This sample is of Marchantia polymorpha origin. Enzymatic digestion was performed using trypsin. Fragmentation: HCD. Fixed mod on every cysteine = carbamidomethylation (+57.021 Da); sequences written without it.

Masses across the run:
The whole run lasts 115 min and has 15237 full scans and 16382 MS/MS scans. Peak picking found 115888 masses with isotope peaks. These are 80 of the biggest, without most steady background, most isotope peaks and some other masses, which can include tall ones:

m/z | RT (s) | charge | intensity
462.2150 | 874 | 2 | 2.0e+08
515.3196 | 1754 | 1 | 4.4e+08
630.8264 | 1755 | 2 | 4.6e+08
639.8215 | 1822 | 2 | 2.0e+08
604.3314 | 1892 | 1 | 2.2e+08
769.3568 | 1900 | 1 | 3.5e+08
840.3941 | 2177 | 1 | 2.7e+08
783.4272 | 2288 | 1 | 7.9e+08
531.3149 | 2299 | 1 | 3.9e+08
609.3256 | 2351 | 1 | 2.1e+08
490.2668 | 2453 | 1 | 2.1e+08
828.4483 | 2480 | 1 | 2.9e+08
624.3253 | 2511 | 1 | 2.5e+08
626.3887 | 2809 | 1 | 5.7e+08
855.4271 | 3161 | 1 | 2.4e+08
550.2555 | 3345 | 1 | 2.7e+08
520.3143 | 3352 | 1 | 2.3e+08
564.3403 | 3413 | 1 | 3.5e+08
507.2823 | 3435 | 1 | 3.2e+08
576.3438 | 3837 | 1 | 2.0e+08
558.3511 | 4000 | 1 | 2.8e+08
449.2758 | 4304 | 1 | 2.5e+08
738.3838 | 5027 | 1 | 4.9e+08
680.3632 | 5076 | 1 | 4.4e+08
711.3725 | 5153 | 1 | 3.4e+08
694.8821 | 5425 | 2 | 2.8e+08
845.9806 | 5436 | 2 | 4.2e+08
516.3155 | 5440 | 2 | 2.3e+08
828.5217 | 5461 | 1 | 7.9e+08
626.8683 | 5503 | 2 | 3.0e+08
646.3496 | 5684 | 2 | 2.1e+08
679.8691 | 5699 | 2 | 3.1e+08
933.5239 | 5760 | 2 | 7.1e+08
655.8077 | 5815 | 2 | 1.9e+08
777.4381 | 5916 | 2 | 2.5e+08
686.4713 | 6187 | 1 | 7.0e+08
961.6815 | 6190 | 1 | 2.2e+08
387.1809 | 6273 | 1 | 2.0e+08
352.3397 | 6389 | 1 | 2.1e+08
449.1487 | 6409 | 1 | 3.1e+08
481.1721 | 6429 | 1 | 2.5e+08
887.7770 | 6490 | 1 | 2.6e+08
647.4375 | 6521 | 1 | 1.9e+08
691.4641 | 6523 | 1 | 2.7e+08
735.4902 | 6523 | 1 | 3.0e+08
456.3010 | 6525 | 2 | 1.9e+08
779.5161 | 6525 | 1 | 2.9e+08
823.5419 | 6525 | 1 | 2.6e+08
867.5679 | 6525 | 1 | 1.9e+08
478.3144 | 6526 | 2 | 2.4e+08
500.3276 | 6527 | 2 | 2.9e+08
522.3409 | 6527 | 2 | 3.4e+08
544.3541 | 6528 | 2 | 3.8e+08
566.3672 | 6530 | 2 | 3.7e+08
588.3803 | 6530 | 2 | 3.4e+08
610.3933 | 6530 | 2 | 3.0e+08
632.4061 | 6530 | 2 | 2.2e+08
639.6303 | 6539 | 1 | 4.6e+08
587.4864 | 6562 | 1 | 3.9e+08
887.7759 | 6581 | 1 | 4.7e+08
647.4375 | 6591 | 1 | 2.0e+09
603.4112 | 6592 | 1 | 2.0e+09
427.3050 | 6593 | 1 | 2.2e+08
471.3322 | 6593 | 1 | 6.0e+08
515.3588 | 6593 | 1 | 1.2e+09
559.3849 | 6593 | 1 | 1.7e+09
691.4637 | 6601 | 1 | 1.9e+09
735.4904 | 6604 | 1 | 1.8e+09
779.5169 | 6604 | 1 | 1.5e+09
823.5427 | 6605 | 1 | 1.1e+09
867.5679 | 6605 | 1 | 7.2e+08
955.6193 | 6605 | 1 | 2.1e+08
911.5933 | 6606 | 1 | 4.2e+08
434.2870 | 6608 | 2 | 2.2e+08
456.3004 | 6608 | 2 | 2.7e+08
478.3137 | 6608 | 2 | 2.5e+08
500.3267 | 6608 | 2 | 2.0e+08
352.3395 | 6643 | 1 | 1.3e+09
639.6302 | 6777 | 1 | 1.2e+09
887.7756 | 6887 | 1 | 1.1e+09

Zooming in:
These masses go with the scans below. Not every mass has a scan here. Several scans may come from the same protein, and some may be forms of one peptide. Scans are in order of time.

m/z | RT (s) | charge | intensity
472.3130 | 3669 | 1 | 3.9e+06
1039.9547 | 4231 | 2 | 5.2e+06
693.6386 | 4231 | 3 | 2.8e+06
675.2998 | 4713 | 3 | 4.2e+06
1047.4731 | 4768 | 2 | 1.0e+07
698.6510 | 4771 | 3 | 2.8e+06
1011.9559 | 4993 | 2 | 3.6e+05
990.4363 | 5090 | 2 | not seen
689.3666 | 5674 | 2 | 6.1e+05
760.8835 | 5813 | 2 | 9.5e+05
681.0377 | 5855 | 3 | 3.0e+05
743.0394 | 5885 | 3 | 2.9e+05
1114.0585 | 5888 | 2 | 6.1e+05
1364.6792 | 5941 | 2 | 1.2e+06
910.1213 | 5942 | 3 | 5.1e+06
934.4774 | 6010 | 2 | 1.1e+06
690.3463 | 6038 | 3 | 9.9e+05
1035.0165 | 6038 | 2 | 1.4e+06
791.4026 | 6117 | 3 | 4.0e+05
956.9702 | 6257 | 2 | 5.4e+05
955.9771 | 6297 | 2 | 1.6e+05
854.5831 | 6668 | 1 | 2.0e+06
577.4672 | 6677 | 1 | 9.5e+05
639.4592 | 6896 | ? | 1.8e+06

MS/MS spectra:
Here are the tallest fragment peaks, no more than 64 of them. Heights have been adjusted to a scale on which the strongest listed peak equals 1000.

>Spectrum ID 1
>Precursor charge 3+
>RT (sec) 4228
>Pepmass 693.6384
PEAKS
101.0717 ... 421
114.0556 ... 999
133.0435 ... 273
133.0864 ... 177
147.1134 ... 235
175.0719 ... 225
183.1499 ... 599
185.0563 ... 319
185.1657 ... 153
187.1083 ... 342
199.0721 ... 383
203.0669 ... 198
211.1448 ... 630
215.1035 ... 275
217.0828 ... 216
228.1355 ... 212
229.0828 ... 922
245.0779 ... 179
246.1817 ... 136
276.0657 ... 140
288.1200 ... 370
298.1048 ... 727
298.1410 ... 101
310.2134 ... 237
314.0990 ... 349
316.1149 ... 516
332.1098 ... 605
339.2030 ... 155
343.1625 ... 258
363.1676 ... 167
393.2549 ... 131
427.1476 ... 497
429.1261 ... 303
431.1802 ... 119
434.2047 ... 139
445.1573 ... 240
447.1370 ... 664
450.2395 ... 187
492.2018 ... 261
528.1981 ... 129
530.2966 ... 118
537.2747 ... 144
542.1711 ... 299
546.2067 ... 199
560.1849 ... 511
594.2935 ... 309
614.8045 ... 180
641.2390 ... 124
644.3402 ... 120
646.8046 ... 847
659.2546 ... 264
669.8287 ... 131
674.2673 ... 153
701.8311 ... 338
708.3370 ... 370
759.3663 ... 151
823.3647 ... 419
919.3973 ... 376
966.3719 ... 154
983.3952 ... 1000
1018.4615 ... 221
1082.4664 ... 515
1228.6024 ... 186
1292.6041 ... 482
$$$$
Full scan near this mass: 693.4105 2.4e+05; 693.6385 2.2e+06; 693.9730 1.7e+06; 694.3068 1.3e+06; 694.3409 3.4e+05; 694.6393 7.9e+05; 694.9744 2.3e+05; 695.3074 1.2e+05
Peptide: [Acetyl]-ADSEDVQPLVCDNGSGM[Oxidation]VK (prob. 0.99)
What each peak is: y9 = 983.3952, b1 = 114.0556, b2 = 229.0828, y12²⁺ = 646.8046, b3-H2O = 298.1048, internal DSED = 447.1370, internal PL = 211.1448, internal DSE = 332.1098, internal PL-CO = 183.1499, b3 = 316.1149, y10 = 1082.4664, b5 = 560.1849, b4-H2O = 427.1476, y12 = 1292.6041, Imm-Q = 101.0717, y8 = 823.3647, internal SE-H2O = 199.0721, y9-CH4SO = 919.3973, y7 = 708.3370, a3 = 288.1200, internal DSE-H2O = 314.0990, internal DV-CO = 187.1083, y13-H2O²⁺ = 701.8311, internal DS-H2O = 185.0563, y6 = 594.2935, b5-H2O = 542.1711, internal DV = 215.1035, Imm-C(cam) = 133.0435, b6 = 659.2546, y9²⁺ = 492.2018, internal DVQ = 343.1625, b4 = 445.1573, internal PLV = 310.2134, y1 = 147.1134, internal DS-CO = 175.0719, y10-CH4SO = 1018.4615, internal SE = 217.0828, internal VQ = 228.1355, internal DS = 203.0669, y4 = 450.2395, y12-CH4SO = 1228.6024, y12-CH4SO²⁺ = 614.8045, internal ED = 245.0779, internal QPL = 339.2030, y9-NH3 = 966.3719, y8-CH4SO = 759.3663, y5 = 537.2747, internal CD = 276.0657, y2 = 246.1817, b6-H2O = 641.2390, y7-CH4SO = 644.3402, internal SEDV = 431.1802, y6-CH4SO = 530.2966

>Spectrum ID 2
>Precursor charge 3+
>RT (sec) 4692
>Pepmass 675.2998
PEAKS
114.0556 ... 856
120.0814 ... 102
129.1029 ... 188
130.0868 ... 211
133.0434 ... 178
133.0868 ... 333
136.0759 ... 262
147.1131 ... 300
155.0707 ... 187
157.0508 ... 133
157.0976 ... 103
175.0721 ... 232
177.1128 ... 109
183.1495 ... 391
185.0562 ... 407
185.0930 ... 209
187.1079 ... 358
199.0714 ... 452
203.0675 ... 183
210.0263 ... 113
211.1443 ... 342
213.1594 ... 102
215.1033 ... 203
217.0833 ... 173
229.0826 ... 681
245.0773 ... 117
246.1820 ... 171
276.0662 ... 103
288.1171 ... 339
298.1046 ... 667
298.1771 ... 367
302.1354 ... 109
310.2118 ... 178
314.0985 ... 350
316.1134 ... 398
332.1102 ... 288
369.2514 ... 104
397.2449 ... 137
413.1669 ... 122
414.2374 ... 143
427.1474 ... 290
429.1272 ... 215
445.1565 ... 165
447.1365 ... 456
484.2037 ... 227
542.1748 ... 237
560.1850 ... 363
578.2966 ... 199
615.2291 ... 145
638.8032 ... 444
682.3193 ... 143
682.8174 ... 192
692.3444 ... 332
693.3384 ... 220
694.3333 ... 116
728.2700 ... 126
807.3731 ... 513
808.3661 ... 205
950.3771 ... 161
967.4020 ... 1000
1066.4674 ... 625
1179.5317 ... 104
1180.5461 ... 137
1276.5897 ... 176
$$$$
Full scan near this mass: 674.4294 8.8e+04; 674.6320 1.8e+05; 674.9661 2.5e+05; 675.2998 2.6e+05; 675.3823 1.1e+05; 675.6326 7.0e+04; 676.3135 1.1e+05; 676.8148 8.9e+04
Peptide: ADSEDVQ[Deamidated]PLVCDNGSGMVK with an M+2 precursor (prob. 0.90)
What each peak is: y9 = 967.4020, y10 = 1066.4674, y8 = 807.3731, internal DSED = 447.1365, y12²⁺ = 638.8032, internal DSE-H2O = 314.0985, y7 = 692.3444, y1 = 147.1131, internal DSE = 332.1102, y9²⁺ = 484.2037, y1-NH3 = 130.0868, y6 = 578.2966, y1-H2O = 129.1029, Imm-C(cam) = 133.0434, internal PLV = 310.2118, y12 = 1276.5897, y2 = 246.1820, y9-NH3 = 950.3771, b7-H2O = 728.2700, y13-H2O²⁺ = 694.3333, y11 = 1179.5317

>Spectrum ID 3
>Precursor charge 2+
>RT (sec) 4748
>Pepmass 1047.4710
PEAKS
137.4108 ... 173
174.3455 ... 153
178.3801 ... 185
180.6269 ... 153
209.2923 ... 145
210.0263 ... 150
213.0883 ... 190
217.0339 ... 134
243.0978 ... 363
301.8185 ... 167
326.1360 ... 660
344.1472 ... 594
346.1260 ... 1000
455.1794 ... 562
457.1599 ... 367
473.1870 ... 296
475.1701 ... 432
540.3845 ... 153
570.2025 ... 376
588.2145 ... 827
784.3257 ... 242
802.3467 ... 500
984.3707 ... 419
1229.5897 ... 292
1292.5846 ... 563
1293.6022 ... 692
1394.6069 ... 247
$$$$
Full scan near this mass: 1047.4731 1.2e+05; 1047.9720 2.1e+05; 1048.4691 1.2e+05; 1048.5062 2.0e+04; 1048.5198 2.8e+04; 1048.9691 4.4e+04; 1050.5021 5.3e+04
Peptide: [Acetyl]-AETEDITPLVCDNGSGM[Oxidation]VK (prob. 0.90)
What each peak is: internal TED = 346.1260, b5 = 588.2145, b3-H2O = 326.1360, b3 = 344.1472, b4-H2O = 455.1794, b7 = 802.3467, internal ETED = 475.1701, b5-H2O = 570.2025, b2 = 243.0978, b4 = 473.1870

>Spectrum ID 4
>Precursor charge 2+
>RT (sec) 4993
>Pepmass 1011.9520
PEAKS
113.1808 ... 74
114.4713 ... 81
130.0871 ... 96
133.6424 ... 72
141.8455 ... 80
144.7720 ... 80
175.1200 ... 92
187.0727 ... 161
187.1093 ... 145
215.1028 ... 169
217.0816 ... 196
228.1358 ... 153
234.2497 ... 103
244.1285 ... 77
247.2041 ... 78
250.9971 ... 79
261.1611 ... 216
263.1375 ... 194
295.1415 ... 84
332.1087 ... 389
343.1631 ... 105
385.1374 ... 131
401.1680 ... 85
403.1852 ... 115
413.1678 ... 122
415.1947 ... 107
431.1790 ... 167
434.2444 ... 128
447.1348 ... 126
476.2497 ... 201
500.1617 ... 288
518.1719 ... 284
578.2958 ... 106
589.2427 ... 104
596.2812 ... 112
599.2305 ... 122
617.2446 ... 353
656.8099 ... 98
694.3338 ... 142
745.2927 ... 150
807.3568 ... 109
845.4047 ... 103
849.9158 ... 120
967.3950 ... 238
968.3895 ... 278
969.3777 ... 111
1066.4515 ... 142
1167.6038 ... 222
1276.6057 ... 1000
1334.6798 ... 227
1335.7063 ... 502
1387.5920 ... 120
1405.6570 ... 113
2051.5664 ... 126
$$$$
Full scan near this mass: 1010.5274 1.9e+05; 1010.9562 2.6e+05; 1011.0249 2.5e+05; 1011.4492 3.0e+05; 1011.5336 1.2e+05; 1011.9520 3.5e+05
Peptide: ADSEDVQPLVCDNGSGMVK with an M+2 precursor (prob. 0.98)
What each peak is: y12 = 1276.6057, internal DSE = 332.1087, b6 = 617.2446, b5-H2O = 500.1617, b5 = 518.1719, y9 = 967.3950, internal SEDV = 431.1790, b2 = 187.0727, b7 = 745.2927, y13-NH3²⁺ = 694.3338, y10 = 1066.4515, b4-H2O = 385.1374, y4 = 434.2444, internal DSED = 447.1348, b6-H2O = 599.2305, y8 = 807.3568, y6 = 578.2958, internal DVQ = 343.1631, a6 = 589.2427, y1-NH3 = 130.0871

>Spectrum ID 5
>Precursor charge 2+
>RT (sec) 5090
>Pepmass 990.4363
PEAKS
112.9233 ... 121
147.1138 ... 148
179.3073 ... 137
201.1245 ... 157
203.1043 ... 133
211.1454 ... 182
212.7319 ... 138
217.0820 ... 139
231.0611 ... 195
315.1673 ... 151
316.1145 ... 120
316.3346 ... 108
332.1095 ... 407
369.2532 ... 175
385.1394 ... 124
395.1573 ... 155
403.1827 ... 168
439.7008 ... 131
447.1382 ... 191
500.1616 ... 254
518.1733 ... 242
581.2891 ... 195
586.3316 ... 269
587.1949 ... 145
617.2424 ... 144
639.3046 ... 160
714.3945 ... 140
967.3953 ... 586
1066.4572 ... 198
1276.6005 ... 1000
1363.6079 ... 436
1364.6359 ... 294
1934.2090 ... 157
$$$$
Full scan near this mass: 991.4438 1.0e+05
Peptide: ADSEDVSPLVCDNGSGMVK (prob. 0.90)
What each peak is: y12 = 1276.6005, y9 = 967.3953, y13 = 1363.6079, internal DSE = 332.1095, b5-H2O = 500.1616, b5 = 518.1733, y10 = 1066.4572, internal DSED = 447.1382, internal PL = 211.1454, y1 = 147.1138, b6 = 617.2424, internal SE = 217.0820, b4-H2O = 385.1394

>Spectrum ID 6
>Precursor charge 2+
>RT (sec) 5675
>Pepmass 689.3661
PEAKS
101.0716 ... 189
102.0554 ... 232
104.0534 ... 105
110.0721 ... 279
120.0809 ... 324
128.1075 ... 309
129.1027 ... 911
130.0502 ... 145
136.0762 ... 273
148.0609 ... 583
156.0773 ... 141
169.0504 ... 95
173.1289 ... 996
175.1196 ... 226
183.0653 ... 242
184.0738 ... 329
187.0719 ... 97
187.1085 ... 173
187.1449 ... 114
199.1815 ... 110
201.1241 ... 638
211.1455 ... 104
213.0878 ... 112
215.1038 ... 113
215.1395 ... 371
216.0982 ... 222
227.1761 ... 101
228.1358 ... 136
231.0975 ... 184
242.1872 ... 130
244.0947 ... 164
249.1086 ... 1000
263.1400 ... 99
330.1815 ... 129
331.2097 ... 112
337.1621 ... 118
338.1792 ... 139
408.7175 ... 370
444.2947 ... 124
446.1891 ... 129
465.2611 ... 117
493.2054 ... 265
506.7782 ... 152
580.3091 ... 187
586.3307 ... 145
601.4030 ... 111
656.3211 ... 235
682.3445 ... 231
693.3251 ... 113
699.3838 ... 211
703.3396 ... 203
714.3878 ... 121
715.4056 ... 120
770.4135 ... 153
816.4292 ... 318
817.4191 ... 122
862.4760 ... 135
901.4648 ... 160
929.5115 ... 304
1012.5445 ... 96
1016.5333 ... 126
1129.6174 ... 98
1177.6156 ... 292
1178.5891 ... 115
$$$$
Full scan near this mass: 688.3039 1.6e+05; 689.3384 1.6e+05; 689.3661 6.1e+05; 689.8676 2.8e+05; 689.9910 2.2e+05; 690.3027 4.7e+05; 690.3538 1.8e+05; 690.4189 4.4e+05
Peptide: VTPEEHPILLTE (prob. 0.75); else something unlisted (prob. 0.25)
What each peak is: y2 = 249.1086, a2 = 173.1289, b2 = 201.1241, y1 = 148.0609, y10 = 1177.6156, Imm-H = 110.0721, internal PEEH = 493.2054, Imm-E = 102.0554, internal PEEHPI = 703.3396, y10-H2O²⁺ = 580.3091, y2-H2O = 231.0975, y1-H2O = 130.0502, b6 = 693.3251, b10 = 1129.6174

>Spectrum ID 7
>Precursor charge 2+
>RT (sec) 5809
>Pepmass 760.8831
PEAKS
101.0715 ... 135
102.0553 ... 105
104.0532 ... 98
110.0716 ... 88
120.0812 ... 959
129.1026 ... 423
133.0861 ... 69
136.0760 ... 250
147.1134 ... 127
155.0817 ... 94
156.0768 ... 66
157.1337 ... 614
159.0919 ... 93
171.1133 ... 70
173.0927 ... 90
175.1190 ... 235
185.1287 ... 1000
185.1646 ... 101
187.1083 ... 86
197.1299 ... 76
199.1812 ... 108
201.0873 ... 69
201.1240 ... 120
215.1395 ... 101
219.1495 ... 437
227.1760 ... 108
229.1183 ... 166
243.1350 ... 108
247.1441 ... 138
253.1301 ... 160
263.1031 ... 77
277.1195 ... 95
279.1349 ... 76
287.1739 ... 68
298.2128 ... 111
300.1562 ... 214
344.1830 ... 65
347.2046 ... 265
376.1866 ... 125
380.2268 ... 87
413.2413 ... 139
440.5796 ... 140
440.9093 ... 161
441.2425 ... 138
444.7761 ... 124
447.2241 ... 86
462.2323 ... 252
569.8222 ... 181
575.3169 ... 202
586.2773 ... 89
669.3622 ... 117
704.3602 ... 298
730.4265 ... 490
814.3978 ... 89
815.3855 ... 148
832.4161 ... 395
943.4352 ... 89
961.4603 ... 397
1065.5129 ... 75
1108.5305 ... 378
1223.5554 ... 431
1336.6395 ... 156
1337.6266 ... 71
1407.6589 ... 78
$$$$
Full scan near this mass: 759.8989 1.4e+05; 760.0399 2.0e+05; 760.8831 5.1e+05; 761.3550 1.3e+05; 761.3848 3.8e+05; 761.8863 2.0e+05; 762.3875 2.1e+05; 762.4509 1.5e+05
Peptide: IALDFEQEIDTAR (prob. 0.99)
What each peak is: b2 = 185.1287, Imm-F = 120.0812, a2 = 157.1337, y10 = 1223.5554, y8 = 961.4603, y7 = 832.4161, y9 = 1108.5305, y6 = 704.3602, y3 = 347.2046, y4 = 462.2323, y1 = 175.1190, internal ALD = 300.1562, y5 = 575.3169, internal LD = 229.1183, y11 = 1336.6395, y7-NH3 = 815.3855, b4 = 413.2413, Imm-Q = 101.0715, internal LDF = 376.1866, internal LD-CO = 201.1240, b3 = 298.2128, internal EI = 243.1350, Imm-E = 102.0553, internal EI-CO = 215.1395, internal FE = 277.1195, internal TA-H2O = 155.0817, internal TA = 173.0927, internal ALDF = 447.2241, internal DF = 263.1031

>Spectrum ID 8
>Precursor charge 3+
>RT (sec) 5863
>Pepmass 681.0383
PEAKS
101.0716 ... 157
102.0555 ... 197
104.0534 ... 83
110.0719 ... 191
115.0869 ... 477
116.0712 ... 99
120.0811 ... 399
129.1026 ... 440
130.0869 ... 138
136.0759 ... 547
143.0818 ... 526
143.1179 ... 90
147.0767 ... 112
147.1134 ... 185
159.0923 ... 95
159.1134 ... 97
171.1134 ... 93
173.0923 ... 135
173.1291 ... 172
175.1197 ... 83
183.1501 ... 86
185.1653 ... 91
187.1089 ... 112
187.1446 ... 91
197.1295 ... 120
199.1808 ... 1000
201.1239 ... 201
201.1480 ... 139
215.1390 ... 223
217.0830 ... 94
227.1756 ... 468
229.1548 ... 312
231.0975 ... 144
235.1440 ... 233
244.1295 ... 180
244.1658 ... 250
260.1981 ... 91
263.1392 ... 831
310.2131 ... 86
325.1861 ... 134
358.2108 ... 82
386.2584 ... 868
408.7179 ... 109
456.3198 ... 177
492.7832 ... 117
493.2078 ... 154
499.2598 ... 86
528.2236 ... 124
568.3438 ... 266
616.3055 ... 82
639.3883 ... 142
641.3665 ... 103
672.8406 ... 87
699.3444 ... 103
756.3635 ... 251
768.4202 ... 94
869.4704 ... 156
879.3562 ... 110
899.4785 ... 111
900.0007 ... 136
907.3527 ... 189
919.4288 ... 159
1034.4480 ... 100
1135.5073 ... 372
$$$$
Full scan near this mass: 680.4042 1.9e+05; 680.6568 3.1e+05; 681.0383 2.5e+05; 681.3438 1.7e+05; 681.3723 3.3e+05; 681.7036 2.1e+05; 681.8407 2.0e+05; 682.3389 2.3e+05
Peptide: [Carbamyl]-VTPEEHPILLTEAPLNPK (prob. 0.90)
What each peak is: b1 = 143.0818, a1 = 115.0869, y1-H2O = 129.1026, y5 = 568.3438, y2 = 244.1658, Imm-E = 102.0555, Imm-H = 110.0719, y1 = 147.1134, b2 = 244.1295, y8 = 869.4704, internal PEEH = 493.2078, y6 = 639.3883, y1-NH3 = 130.0869, internal PLN = 325.1861, b16²⁺ = 899.4785, y7 = 768.4202, y3 = 358.2108

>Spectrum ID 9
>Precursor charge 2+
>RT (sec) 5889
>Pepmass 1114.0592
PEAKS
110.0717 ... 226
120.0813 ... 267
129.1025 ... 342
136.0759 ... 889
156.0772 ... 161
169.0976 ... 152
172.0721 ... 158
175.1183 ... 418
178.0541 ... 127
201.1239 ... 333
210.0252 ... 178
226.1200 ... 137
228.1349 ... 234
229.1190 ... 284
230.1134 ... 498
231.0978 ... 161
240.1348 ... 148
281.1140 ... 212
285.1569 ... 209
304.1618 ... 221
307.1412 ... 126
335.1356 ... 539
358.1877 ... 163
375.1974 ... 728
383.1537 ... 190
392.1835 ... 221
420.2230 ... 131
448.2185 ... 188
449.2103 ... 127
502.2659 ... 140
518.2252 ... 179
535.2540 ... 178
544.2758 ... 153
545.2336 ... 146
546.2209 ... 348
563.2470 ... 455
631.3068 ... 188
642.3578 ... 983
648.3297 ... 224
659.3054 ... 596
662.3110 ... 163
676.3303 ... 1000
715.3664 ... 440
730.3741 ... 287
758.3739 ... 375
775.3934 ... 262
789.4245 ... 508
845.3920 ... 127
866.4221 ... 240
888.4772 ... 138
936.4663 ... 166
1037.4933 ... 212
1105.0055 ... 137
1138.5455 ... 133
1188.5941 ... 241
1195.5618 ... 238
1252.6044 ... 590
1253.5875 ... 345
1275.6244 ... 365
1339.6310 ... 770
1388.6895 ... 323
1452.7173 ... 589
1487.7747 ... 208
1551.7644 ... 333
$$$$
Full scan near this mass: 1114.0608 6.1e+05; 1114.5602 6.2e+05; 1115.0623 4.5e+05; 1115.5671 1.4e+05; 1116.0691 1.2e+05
Peptide: DLYGNIVLSGGTTM[Oxidation]FPGIAER (prob. 0.99)
What each peak is: b6 = 676.3303, y6 = 642.3578, Imm-Y = 136.0759, y13 = 1339.6310, y3 = 375.1974, b6-NH3 = 659.3054, y12 = 1252.6044, y14 = 1452.7173, internal YGN = 335.1356, y7 = 789.4245, b5 = 563.2470, y1 = 175.1183, b7-NH3 = 758.3739, y13-CH4SO = 1275.6244, b5-NH3 = 546.2209, a2 = 201.1239, y15 = 1551.7644, b2 = 229.1190, Imm-F = 120.0813, b7 = 775.3934, y12-CH4SO = 1188.5941, y11 = 1195.5618, internal NI = 228.1349, b3 = 392.1835, y2 = 304.1618, y9 = 1037.4933, internal GNI = 285.1569, internal LYGN = 448.2185, a5 = 535.2540, y8 = 936.4663, internal GN = 172.0721, b5-H2O = 545.2336, b8 = 888.4772, y10 = 1138.5455, b4 = 449.2103

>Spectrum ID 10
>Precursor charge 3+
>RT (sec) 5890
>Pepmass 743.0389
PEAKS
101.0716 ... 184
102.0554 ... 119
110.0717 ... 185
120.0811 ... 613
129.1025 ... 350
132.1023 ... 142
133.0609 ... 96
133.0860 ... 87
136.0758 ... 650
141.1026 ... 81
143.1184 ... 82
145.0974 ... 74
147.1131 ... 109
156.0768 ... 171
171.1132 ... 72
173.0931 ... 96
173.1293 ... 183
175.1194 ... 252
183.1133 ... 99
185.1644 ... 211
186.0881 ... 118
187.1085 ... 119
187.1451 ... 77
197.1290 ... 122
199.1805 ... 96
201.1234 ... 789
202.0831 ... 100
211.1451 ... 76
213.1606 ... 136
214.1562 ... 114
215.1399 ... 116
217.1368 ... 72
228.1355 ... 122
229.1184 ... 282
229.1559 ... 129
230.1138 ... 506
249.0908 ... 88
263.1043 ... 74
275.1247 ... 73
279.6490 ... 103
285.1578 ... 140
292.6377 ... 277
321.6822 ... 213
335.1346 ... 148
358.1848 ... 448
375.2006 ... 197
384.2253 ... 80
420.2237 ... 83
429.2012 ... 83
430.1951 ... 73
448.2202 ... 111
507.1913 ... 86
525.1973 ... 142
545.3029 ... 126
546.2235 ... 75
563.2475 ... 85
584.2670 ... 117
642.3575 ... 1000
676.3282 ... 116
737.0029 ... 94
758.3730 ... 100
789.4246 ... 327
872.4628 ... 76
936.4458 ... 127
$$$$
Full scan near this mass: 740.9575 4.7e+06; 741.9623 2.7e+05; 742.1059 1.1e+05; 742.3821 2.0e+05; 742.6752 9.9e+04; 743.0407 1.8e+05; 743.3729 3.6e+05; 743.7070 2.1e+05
Same neutral mass as scan 9, at another charge and at about the same time. The peaks in common include that scan's b2, b5, b6, y1, y3, y6 and y7.
Peptide: DLYGNIVLSGGTTM[Oxidation]FPGIAER (prob. 0.90)
What each peak is: y6 = 642.3575, a2 = 201.1234, Imm-Y = 136.0758, Imm-F = 120.0811, y7 = 789.4246, b2 = 229.1184, y1 = 175.1194, y6²⁺ = 321.6822, internal IV-CO = 185.1644, y3 = 375.2006, internal YGN = 335.1346, internal GNI = 285.1578, internal IV = 213.1606, y5 = 545.3029, internal NI = 228.1355, Imm-E = 102.0554, b6 = 676.3282, internal LYGN = 448.2202, internal SGG = 202.0831, b7-NH3 = 758.3730, internal TM[Oxidation] = 249.0908, b5 = 563.2475, internal GI-CO = 143.1184, internal GNIV = 384.2253, y8-CH4SO = 872.4628, b5-NH3 = 546.2235, internal GI = 171.1132

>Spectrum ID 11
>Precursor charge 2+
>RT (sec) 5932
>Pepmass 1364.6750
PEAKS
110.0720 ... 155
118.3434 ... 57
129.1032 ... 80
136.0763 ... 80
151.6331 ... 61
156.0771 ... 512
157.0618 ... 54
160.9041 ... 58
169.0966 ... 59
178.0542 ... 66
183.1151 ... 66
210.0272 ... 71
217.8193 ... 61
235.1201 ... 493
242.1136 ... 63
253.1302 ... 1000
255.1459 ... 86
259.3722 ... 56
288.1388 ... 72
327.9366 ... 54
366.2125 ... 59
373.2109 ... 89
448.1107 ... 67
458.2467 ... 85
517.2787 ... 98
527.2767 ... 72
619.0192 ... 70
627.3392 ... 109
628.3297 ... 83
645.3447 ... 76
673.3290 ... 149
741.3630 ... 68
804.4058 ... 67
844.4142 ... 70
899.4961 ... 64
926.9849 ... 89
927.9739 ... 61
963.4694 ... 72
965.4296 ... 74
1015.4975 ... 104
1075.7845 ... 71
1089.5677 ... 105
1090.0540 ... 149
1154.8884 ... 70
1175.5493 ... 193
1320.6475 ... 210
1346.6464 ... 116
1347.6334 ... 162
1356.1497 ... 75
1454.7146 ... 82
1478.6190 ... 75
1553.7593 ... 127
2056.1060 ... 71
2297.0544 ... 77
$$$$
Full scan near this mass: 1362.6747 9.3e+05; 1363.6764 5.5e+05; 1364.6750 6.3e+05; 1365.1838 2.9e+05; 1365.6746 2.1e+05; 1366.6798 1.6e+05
Peptide: TTGIVLDSGDGVTHTVPIYEGYSLPH (prob. 0.90)
What each peak is: y2 = 253.1302, y1 = 156.0771, y2-H2O = 235.1201, Imm-H = 110.0720, y6 = 673.3290, b16 = 1553.7593, b4 = 373.2109, b15 = 1454.7146, Imm-Y = 136.0763, precursor-NH3²⁺ = 1356.1497, y8 = 965.4296, b3-H2O = 242.1136, y3 = 366.2125

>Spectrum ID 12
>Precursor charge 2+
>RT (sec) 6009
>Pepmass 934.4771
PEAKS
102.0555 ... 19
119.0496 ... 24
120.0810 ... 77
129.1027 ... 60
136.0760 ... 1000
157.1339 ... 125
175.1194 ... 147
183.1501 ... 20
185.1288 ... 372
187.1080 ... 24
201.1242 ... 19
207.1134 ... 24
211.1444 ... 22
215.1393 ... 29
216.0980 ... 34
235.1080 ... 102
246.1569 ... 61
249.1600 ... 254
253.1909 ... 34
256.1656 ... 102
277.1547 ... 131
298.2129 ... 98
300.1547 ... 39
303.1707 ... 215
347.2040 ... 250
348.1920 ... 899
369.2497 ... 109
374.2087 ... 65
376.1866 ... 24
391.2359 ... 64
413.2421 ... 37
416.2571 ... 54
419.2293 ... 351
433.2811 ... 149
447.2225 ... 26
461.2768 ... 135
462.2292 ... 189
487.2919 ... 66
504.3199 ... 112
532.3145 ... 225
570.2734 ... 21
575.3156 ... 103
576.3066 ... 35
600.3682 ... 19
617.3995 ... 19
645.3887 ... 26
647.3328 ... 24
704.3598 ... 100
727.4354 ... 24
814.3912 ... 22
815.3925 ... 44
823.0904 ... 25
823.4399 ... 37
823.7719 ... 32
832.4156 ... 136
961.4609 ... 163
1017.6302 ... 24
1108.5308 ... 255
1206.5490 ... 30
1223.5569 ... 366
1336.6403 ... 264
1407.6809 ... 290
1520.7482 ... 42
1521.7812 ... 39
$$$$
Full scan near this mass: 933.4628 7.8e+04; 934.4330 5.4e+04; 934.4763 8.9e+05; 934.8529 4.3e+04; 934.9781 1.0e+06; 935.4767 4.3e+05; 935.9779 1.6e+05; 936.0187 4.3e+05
Relative to scan 7, this peptide measures about 347.19 Da heavier. Recurring here: that scan's y4, y5, y6, y7, y8, y9, y10 and y11.
Peptide: LAYIALDFEQEIDTAR (prob. 0.99)
What each peak is: Imm-Y = 136.0760, b3 = 348.1920, b2 = 185.1288, y10 = 1223.5569, internal AYIA = 419.2293, y12 = 1407.6809, y11 = 1336.6403, y9 = 1108.5308, internal YI-CO = 249.1600, y3 = 347.2040, b5 = 532.3145, y4 = 462.2292, y8 = 961.4609, a4 = 433.2811, y1 = 175.1194, y7 = 832.4156, b4 = 461.2768, internal YI = 277.1547, a2 = 157.1339, a5 = 504.3199, y5 = 575.3156, internal AY = 235.1080, y6 = 704.3598, internal IAL = 298.2129, Imm-F = 120.0810, y2 = 246.1569, y7-NH3 = 815.3925, internal ALD = 300.1547, internal IALD = 413.2421, internal ALDF = 447.2225, internal LDF = 376.1866, internal AY-CO = 207.1134, Imm-E = 102.0555

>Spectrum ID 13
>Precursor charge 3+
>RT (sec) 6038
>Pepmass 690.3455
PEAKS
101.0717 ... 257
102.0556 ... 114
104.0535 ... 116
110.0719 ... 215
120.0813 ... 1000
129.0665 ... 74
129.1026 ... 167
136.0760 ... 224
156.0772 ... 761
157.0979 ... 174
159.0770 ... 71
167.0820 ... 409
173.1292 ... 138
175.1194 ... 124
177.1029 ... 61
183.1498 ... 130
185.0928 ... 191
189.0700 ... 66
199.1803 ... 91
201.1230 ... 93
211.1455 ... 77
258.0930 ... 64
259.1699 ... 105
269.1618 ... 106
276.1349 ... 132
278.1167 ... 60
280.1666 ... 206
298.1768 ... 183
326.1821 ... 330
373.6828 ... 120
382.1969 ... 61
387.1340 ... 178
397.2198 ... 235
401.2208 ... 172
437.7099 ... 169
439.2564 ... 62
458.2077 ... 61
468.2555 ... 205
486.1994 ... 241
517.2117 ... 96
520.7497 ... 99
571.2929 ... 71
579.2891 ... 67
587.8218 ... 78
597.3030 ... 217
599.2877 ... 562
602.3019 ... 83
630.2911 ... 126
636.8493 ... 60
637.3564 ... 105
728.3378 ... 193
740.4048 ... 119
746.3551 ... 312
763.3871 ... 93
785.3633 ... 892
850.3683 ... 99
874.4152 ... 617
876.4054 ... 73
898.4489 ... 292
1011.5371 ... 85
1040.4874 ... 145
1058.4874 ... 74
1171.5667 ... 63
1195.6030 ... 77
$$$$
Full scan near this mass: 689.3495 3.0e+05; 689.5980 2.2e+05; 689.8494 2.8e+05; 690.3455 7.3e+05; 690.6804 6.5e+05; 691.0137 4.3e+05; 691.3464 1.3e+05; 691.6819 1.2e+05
Peptide: CPEVLFQPSLIGMEAAGIH (prob. 0.99)
What each peak is: Imm-F = 120.0813, y8 = 785.3633, y1 = 156.0772, b7 = 874.4152, b5 = 599.2877, internal PS-H2O = 167.0820, y3 = 326.1821, b6 = 746.3551, y9 = 898.4489, Imm-Q = 101.0717, b4 = 486.1994, y4 = 397.2198, y6 = 597.3030, Imm-H = 110.0719, internal PSL-H2O = 280.1666, y5 = 468.2555, y7 = 728.3378, internal PS = 185.0928, internal PSL = 298.1768, b3 = 387.1340, internal PS-CO = 157.0979, b9-H2O = 1040.4874, internal SL-CO = 173.1292, internal FQ = 276.1349, Imm-M = 104.0535, Imm-E = 102.0556, y2 = 269.1618, internal SL = 201.1230, y10 = 1011.5371, y12 = 1195.6030, internal AG = 129.0665, b9 = 1058.4874, a5 = 571.2929, y6-H2O = 579.2891, internal GM = 189.0700, b2 = 258.0930, b10 = 1171.5667, internal PEVL = 439.2564, a4 = 458.2077

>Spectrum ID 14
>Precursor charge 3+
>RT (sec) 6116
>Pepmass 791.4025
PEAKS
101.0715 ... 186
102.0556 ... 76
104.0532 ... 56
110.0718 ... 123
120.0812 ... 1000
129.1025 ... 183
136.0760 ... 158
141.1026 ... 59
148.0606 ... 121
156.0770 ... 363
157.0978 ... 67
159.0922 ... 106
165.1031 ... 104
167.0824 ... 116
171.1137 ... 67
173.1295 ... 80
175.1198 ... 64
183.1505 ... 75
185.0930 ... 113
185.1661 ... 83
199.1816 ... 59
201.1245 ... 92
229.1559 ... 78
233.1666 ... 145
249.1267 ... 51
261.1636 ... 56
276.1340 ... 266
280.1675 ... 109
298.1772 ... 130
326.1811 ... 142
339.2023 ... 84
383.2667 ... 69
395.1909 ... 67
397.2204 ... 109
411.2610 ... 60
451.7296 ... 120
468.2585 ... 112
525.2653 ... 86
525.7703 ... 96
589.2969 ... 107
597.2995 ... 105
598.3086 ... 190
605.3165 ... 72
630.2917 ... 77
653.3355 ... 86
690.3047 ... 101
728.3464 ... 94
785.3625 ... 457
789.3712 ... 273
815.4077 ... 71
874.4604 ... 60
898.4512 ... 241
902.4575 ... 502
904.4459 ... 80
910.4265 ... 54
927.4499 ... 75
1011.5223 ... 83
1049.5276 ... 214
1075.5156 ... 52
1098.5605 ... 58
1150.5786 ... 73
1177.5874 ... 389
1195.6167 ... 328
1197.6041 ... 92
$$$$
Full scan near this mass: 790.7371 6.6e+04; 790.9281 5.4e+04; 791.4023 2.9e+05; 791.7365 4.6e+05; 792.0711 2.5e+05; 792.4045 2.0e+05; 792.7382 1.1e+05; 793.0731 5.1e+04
Compared with scan 13, the neutral mass is about 303.17 Da heavier. Recurring here: scan 13's y4, y5, y6, y7, y8, y9, y10 and y12. Shifted by that mass: that scan's b3 to 690.3047 (b5 here), b4 to 789.3712 (b6 here), b5 to 902.4575 (b7 here), b6 to 1049.5276 (b8 here), b7 to 1177.5874 (b9 here).
Peptide: FRCPEVLFQPSLIGMEAAGIH (prob. 0.99)
What each peak is: Imm-F = 120.0812, b7 = 902.4575, y8 = 785.3625, b9 = 1177.5874, y1 = 156.0770, y12 = 1195.6167, b6 = 789.3712, internal FQ = 276.1340, y9 = 898.4512, b8 = 1049.5276, y12²⁺ = 598.3086, Imm-Q = 101.0715, y3 = 326.1811, internal PSL = 298.1772, Imm-H = 110.0718, b7²⁺ = 451.7296, internal PS-H2O = 167.0824, internal PS = 185.0930, y5 = 468.2585, y4 = 397.2204, internal PSL-H2O = 280.1675, b9²⁺ = 589.2969, y6 = 597.2995, b5 = 690.3047, b8²⁺ M+1 = 525.7703, y7 = 728.3464, internal SL = 201.1245, b8²⁺ = 525.2653, y13-H2O²⁺ = 653.3355, y10 = 1011.5223, internal SL-CO = 173.1295, Imm-E = 102.0556, internal PS-CO = 157.0978, internal IG = 171.1137, b6²⁺ = 395.1909, a7 = 874.4604, internal PSLI = 411.2610, y11 = 1098.5605, Imm-M = 104.0532

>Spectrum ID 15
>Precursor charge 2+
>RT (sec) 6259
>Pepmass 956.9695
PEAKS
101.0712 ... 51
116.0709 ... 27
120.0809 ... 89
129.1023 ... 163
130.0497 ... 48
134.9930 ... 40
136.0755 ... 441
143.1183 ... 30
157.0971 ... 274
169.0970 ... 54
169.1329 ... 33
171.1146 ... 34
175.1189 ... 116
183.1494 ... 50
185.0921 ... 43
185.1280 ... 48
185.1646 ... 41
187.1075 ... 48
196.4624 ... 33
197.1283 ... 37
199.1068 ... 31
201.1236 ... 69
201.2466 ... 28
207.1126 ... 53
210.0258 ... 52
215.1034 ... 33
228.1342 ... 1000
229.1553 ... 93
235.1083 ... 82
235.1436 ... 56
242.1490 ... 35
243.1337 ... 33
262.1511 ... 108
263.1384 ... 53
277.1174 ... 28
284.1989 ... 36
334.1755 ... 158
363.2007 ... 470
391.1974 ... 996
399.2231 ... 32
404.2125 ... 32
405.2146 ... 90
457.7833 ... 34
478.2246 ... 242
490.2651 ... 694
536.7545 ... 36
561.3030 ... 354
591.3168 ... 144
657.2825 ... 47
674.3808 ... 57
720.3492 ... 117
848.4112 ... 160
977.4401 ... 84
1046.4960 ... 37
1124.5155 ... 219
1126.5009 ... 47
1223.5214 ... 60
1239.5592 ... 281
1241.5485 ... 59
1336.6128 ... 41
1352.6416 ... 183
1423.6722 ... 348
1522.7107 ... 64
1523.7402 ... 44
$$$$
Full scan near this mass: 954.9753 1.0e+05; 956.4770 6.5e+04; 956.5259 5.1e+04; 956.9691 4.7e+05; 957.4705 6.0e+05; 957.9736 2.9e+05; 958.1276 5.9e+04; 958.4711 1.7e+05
Peptide: [Carbamyl]-LAYVALDFEQELDTSR (prob. 0.90)
What each peak is: b2 = 228.1342, b3 = 391.1974, b4 = 490.2651, y3 = 363.2007, Imm-Y = 136.0755, b5 = 561.3030, y12 = 1423.6722, y10 = 1239.5592, b1 = 157.0971, y4 = 478.2246, y9 = 1124.5155, y11 = 1352.6416, a1 = 129.1023, y7 = 848.4112, internal AYV = 334.1755, y5 = 591.3168, y6 = 720.3492, y1 = 175.1189, y2 = 262.1511, internal AYVA = 405.2146, Imm-F = 120.0809, internal AY = 235.1083, b6 = 674.3808, internal YV-CO = 235.1436, internal YV = 263.1384, internal AY-CO = 207.1126, Imm-Q = 101.0712, internal AL = 185.1280, internal VAL = 284.1989, internal VA = 171.1146, internal EL = 243.1337, internal VALD = 399.2231, internal VA-CO = 143.1183, internal FE = 277.1174

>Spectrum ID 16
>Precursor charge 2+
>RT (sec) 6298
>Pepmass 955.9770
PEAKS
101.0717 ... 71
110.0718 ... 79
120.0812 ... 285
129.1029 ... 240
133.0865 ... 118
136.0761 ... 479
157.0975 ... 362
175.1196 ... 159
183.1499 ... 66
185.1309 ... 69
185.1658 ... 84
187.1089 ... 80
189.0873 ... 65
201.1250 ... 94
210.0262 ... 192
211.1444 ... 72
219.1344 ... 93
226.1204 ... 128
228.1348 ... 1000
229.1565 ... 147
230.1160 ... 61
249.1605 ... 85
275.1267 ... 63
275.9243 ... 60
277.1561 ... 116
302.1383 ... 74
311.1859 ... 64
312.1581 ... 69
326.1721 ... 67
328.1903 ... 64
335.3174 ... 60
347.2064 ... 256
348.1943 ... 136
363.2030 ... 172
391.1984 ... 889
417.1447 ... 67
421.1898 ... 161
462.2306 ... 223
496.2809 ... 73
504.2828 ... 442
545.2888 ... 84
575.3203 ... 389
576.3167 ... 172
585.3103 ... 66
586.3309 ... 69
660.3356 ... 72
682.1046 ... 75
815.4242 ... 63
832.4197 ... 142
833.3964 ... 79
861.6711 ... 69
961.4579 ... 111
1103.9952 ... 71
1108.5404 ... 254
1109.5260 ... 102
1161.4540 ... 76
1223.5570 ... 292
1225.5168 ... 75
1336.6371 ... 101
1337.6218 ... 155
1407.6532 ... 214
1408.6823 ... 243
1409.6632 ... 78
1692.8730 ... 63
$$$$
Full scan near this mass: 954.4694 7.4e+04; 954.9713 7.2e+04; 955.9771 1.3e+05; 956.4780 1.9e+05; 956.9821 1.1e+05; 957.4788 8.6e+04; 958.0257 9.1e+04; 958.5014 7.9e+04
Against scan 12, the neutral mass is about 43.00 Da heavier. Recurring here: that scan's y1, y3, y4, y7, y8, y9 and y10. Shifted by that mass: that scan's b2 to 228.1348, b3 to 391.1984, b4 to 504.2828, b5 to 575.3203.
Peptide: [Carbamyl]-LAYIALDFEQEIDTAR (prob. 0.90)
What each peak is: b2 = 228.1348, b3 = 391.1984, Imm-Y = 136.0761, b4 = 504.2828, b5 = 575.3203, b1 = 157.0975, y10 = 1223.5570, Imm-F = 120.0812, y3 = 347.2064, y9 = 1108.5404, a1 = 129.1029, y4 = 462.2306, a3 = 363.2030, y1 = 175.1196, y7 = 832.4197, internal AYI = 348.1943, internal YI = 277.1561, y8 = 961.4579, b11 = 1336.6371, internal YI-CO = 249.1605, Imm-Q = 101.0717, internal IA = 185.1309

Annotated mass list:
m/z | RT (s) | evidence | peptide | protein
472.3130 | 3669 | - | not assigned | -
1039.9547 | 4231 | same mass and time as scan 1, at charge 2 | [Acetyl]-ADSEDVQPLVCDNGSGM[Oxidation]VK | Actin (A0A176WPQ5)
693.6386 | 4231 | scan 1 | [Acetyl]-ADSEDVQPLVCDNGSGM[Oxidation]VK | Actin (A0A176WPQ5)
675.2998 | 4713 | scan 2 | ADSEDVQ[Deamidated]PLVCDNGSGMVK with an M+2 precursor | Actin (A0A176WPQ5)
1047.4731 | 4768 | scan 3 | [Acetyl]-AETEDITPLVCDNGSGM[Oxidation]VK | a variant or close relative of Actin (A0A176WPQ5)
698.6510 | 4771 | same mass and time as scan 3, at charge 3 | [Acetyl]-AETEDITPLVCDNGSGM[Oxidation]VK | a variant or close relative of Actin (A0A176WPQ5)
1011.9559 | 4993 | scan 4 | ADSEDVQPLVCDNGSGMVK with an M+2 precursor | Actin (A0A176WPQ5)
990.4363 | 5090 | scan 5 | ADSEDVSPLVCDNGSGMVK | a variant or close relative of Actin (A0A176WPQ5)
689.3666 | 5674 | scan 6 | VTPEEHPILLTE (uncertain) | a variant or close relative of Actin (A0A176WPQ5), if the peptide is right
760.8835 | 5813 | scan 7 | IALDFEQEIDTAR | a variant or close relative of Actin (A0A176WPQ5)
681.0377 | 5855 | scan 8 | [Carbamyl]-VTPEEHPILLTEAPLNPK | a variant or close relative of Actin (A0A176WPQ5)
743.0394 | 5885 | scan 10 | DLYGNIVLSGGTTM[Oxidation]FPGIAER | a variant or close relative of Actin (A0A176WPQ5)
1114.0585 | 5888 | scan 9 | DLYGNIVLSGGTTM[Oxidation]FPGIAER | a variant or close relative of Actin (A0A176WPQ5)
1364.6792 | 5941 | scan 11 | TTGIVLDSGDGVTHTVPIYEGYSLPH | a variant or close relative of Actin (A0A176WPQ5)
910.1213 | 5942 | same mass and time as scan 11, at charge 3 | TTGIVLDSGDGVTHTVPIYEGYSLPH | a variant or close relative of Actin (A0A176WPQ5)
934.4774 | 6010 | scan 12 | LAYIALDFEQEIDTAR | a variant or close relative of Actin (A0A176WPQ5)
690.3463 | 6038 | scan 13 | CPEVLFQPSLIGMEAAGIH | a variant or close relative of Actin (A0A176WPQ5)
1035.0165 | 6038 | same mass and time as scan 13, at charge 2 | CPEVLFQPSLIGMEAAGIH | a variant or close relative of Actin (A0A176WPQ5)
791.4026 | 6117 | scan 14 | FRCPEVLFQPSLIGMEAAGIH | a variant or close relative of Actin (A0A176WPQ5)
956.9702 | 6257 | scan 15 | [Carbamyl]-LAYVALDFEQELDTSR | a variant or close relative of Actin (A0A176WPQ5)
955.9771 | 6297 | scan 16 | [Carbamyl]-LAYIALDFEQEIDTAR | a variant or close relative of Actin (A0A176WPQ5)
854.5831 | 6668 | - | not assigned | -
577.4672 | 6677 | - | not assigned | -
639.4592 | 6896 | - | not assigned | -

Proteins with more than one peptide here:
- Scans 1, 2, 3, 4, 5, 7, 8, 9, 10, 11, 12, 13, 14, 15 and 16: 11 peptides of Actin (AXG93_763s1210, A0A176WPQ5) or of its close relatives. Scan 6 may belong here too.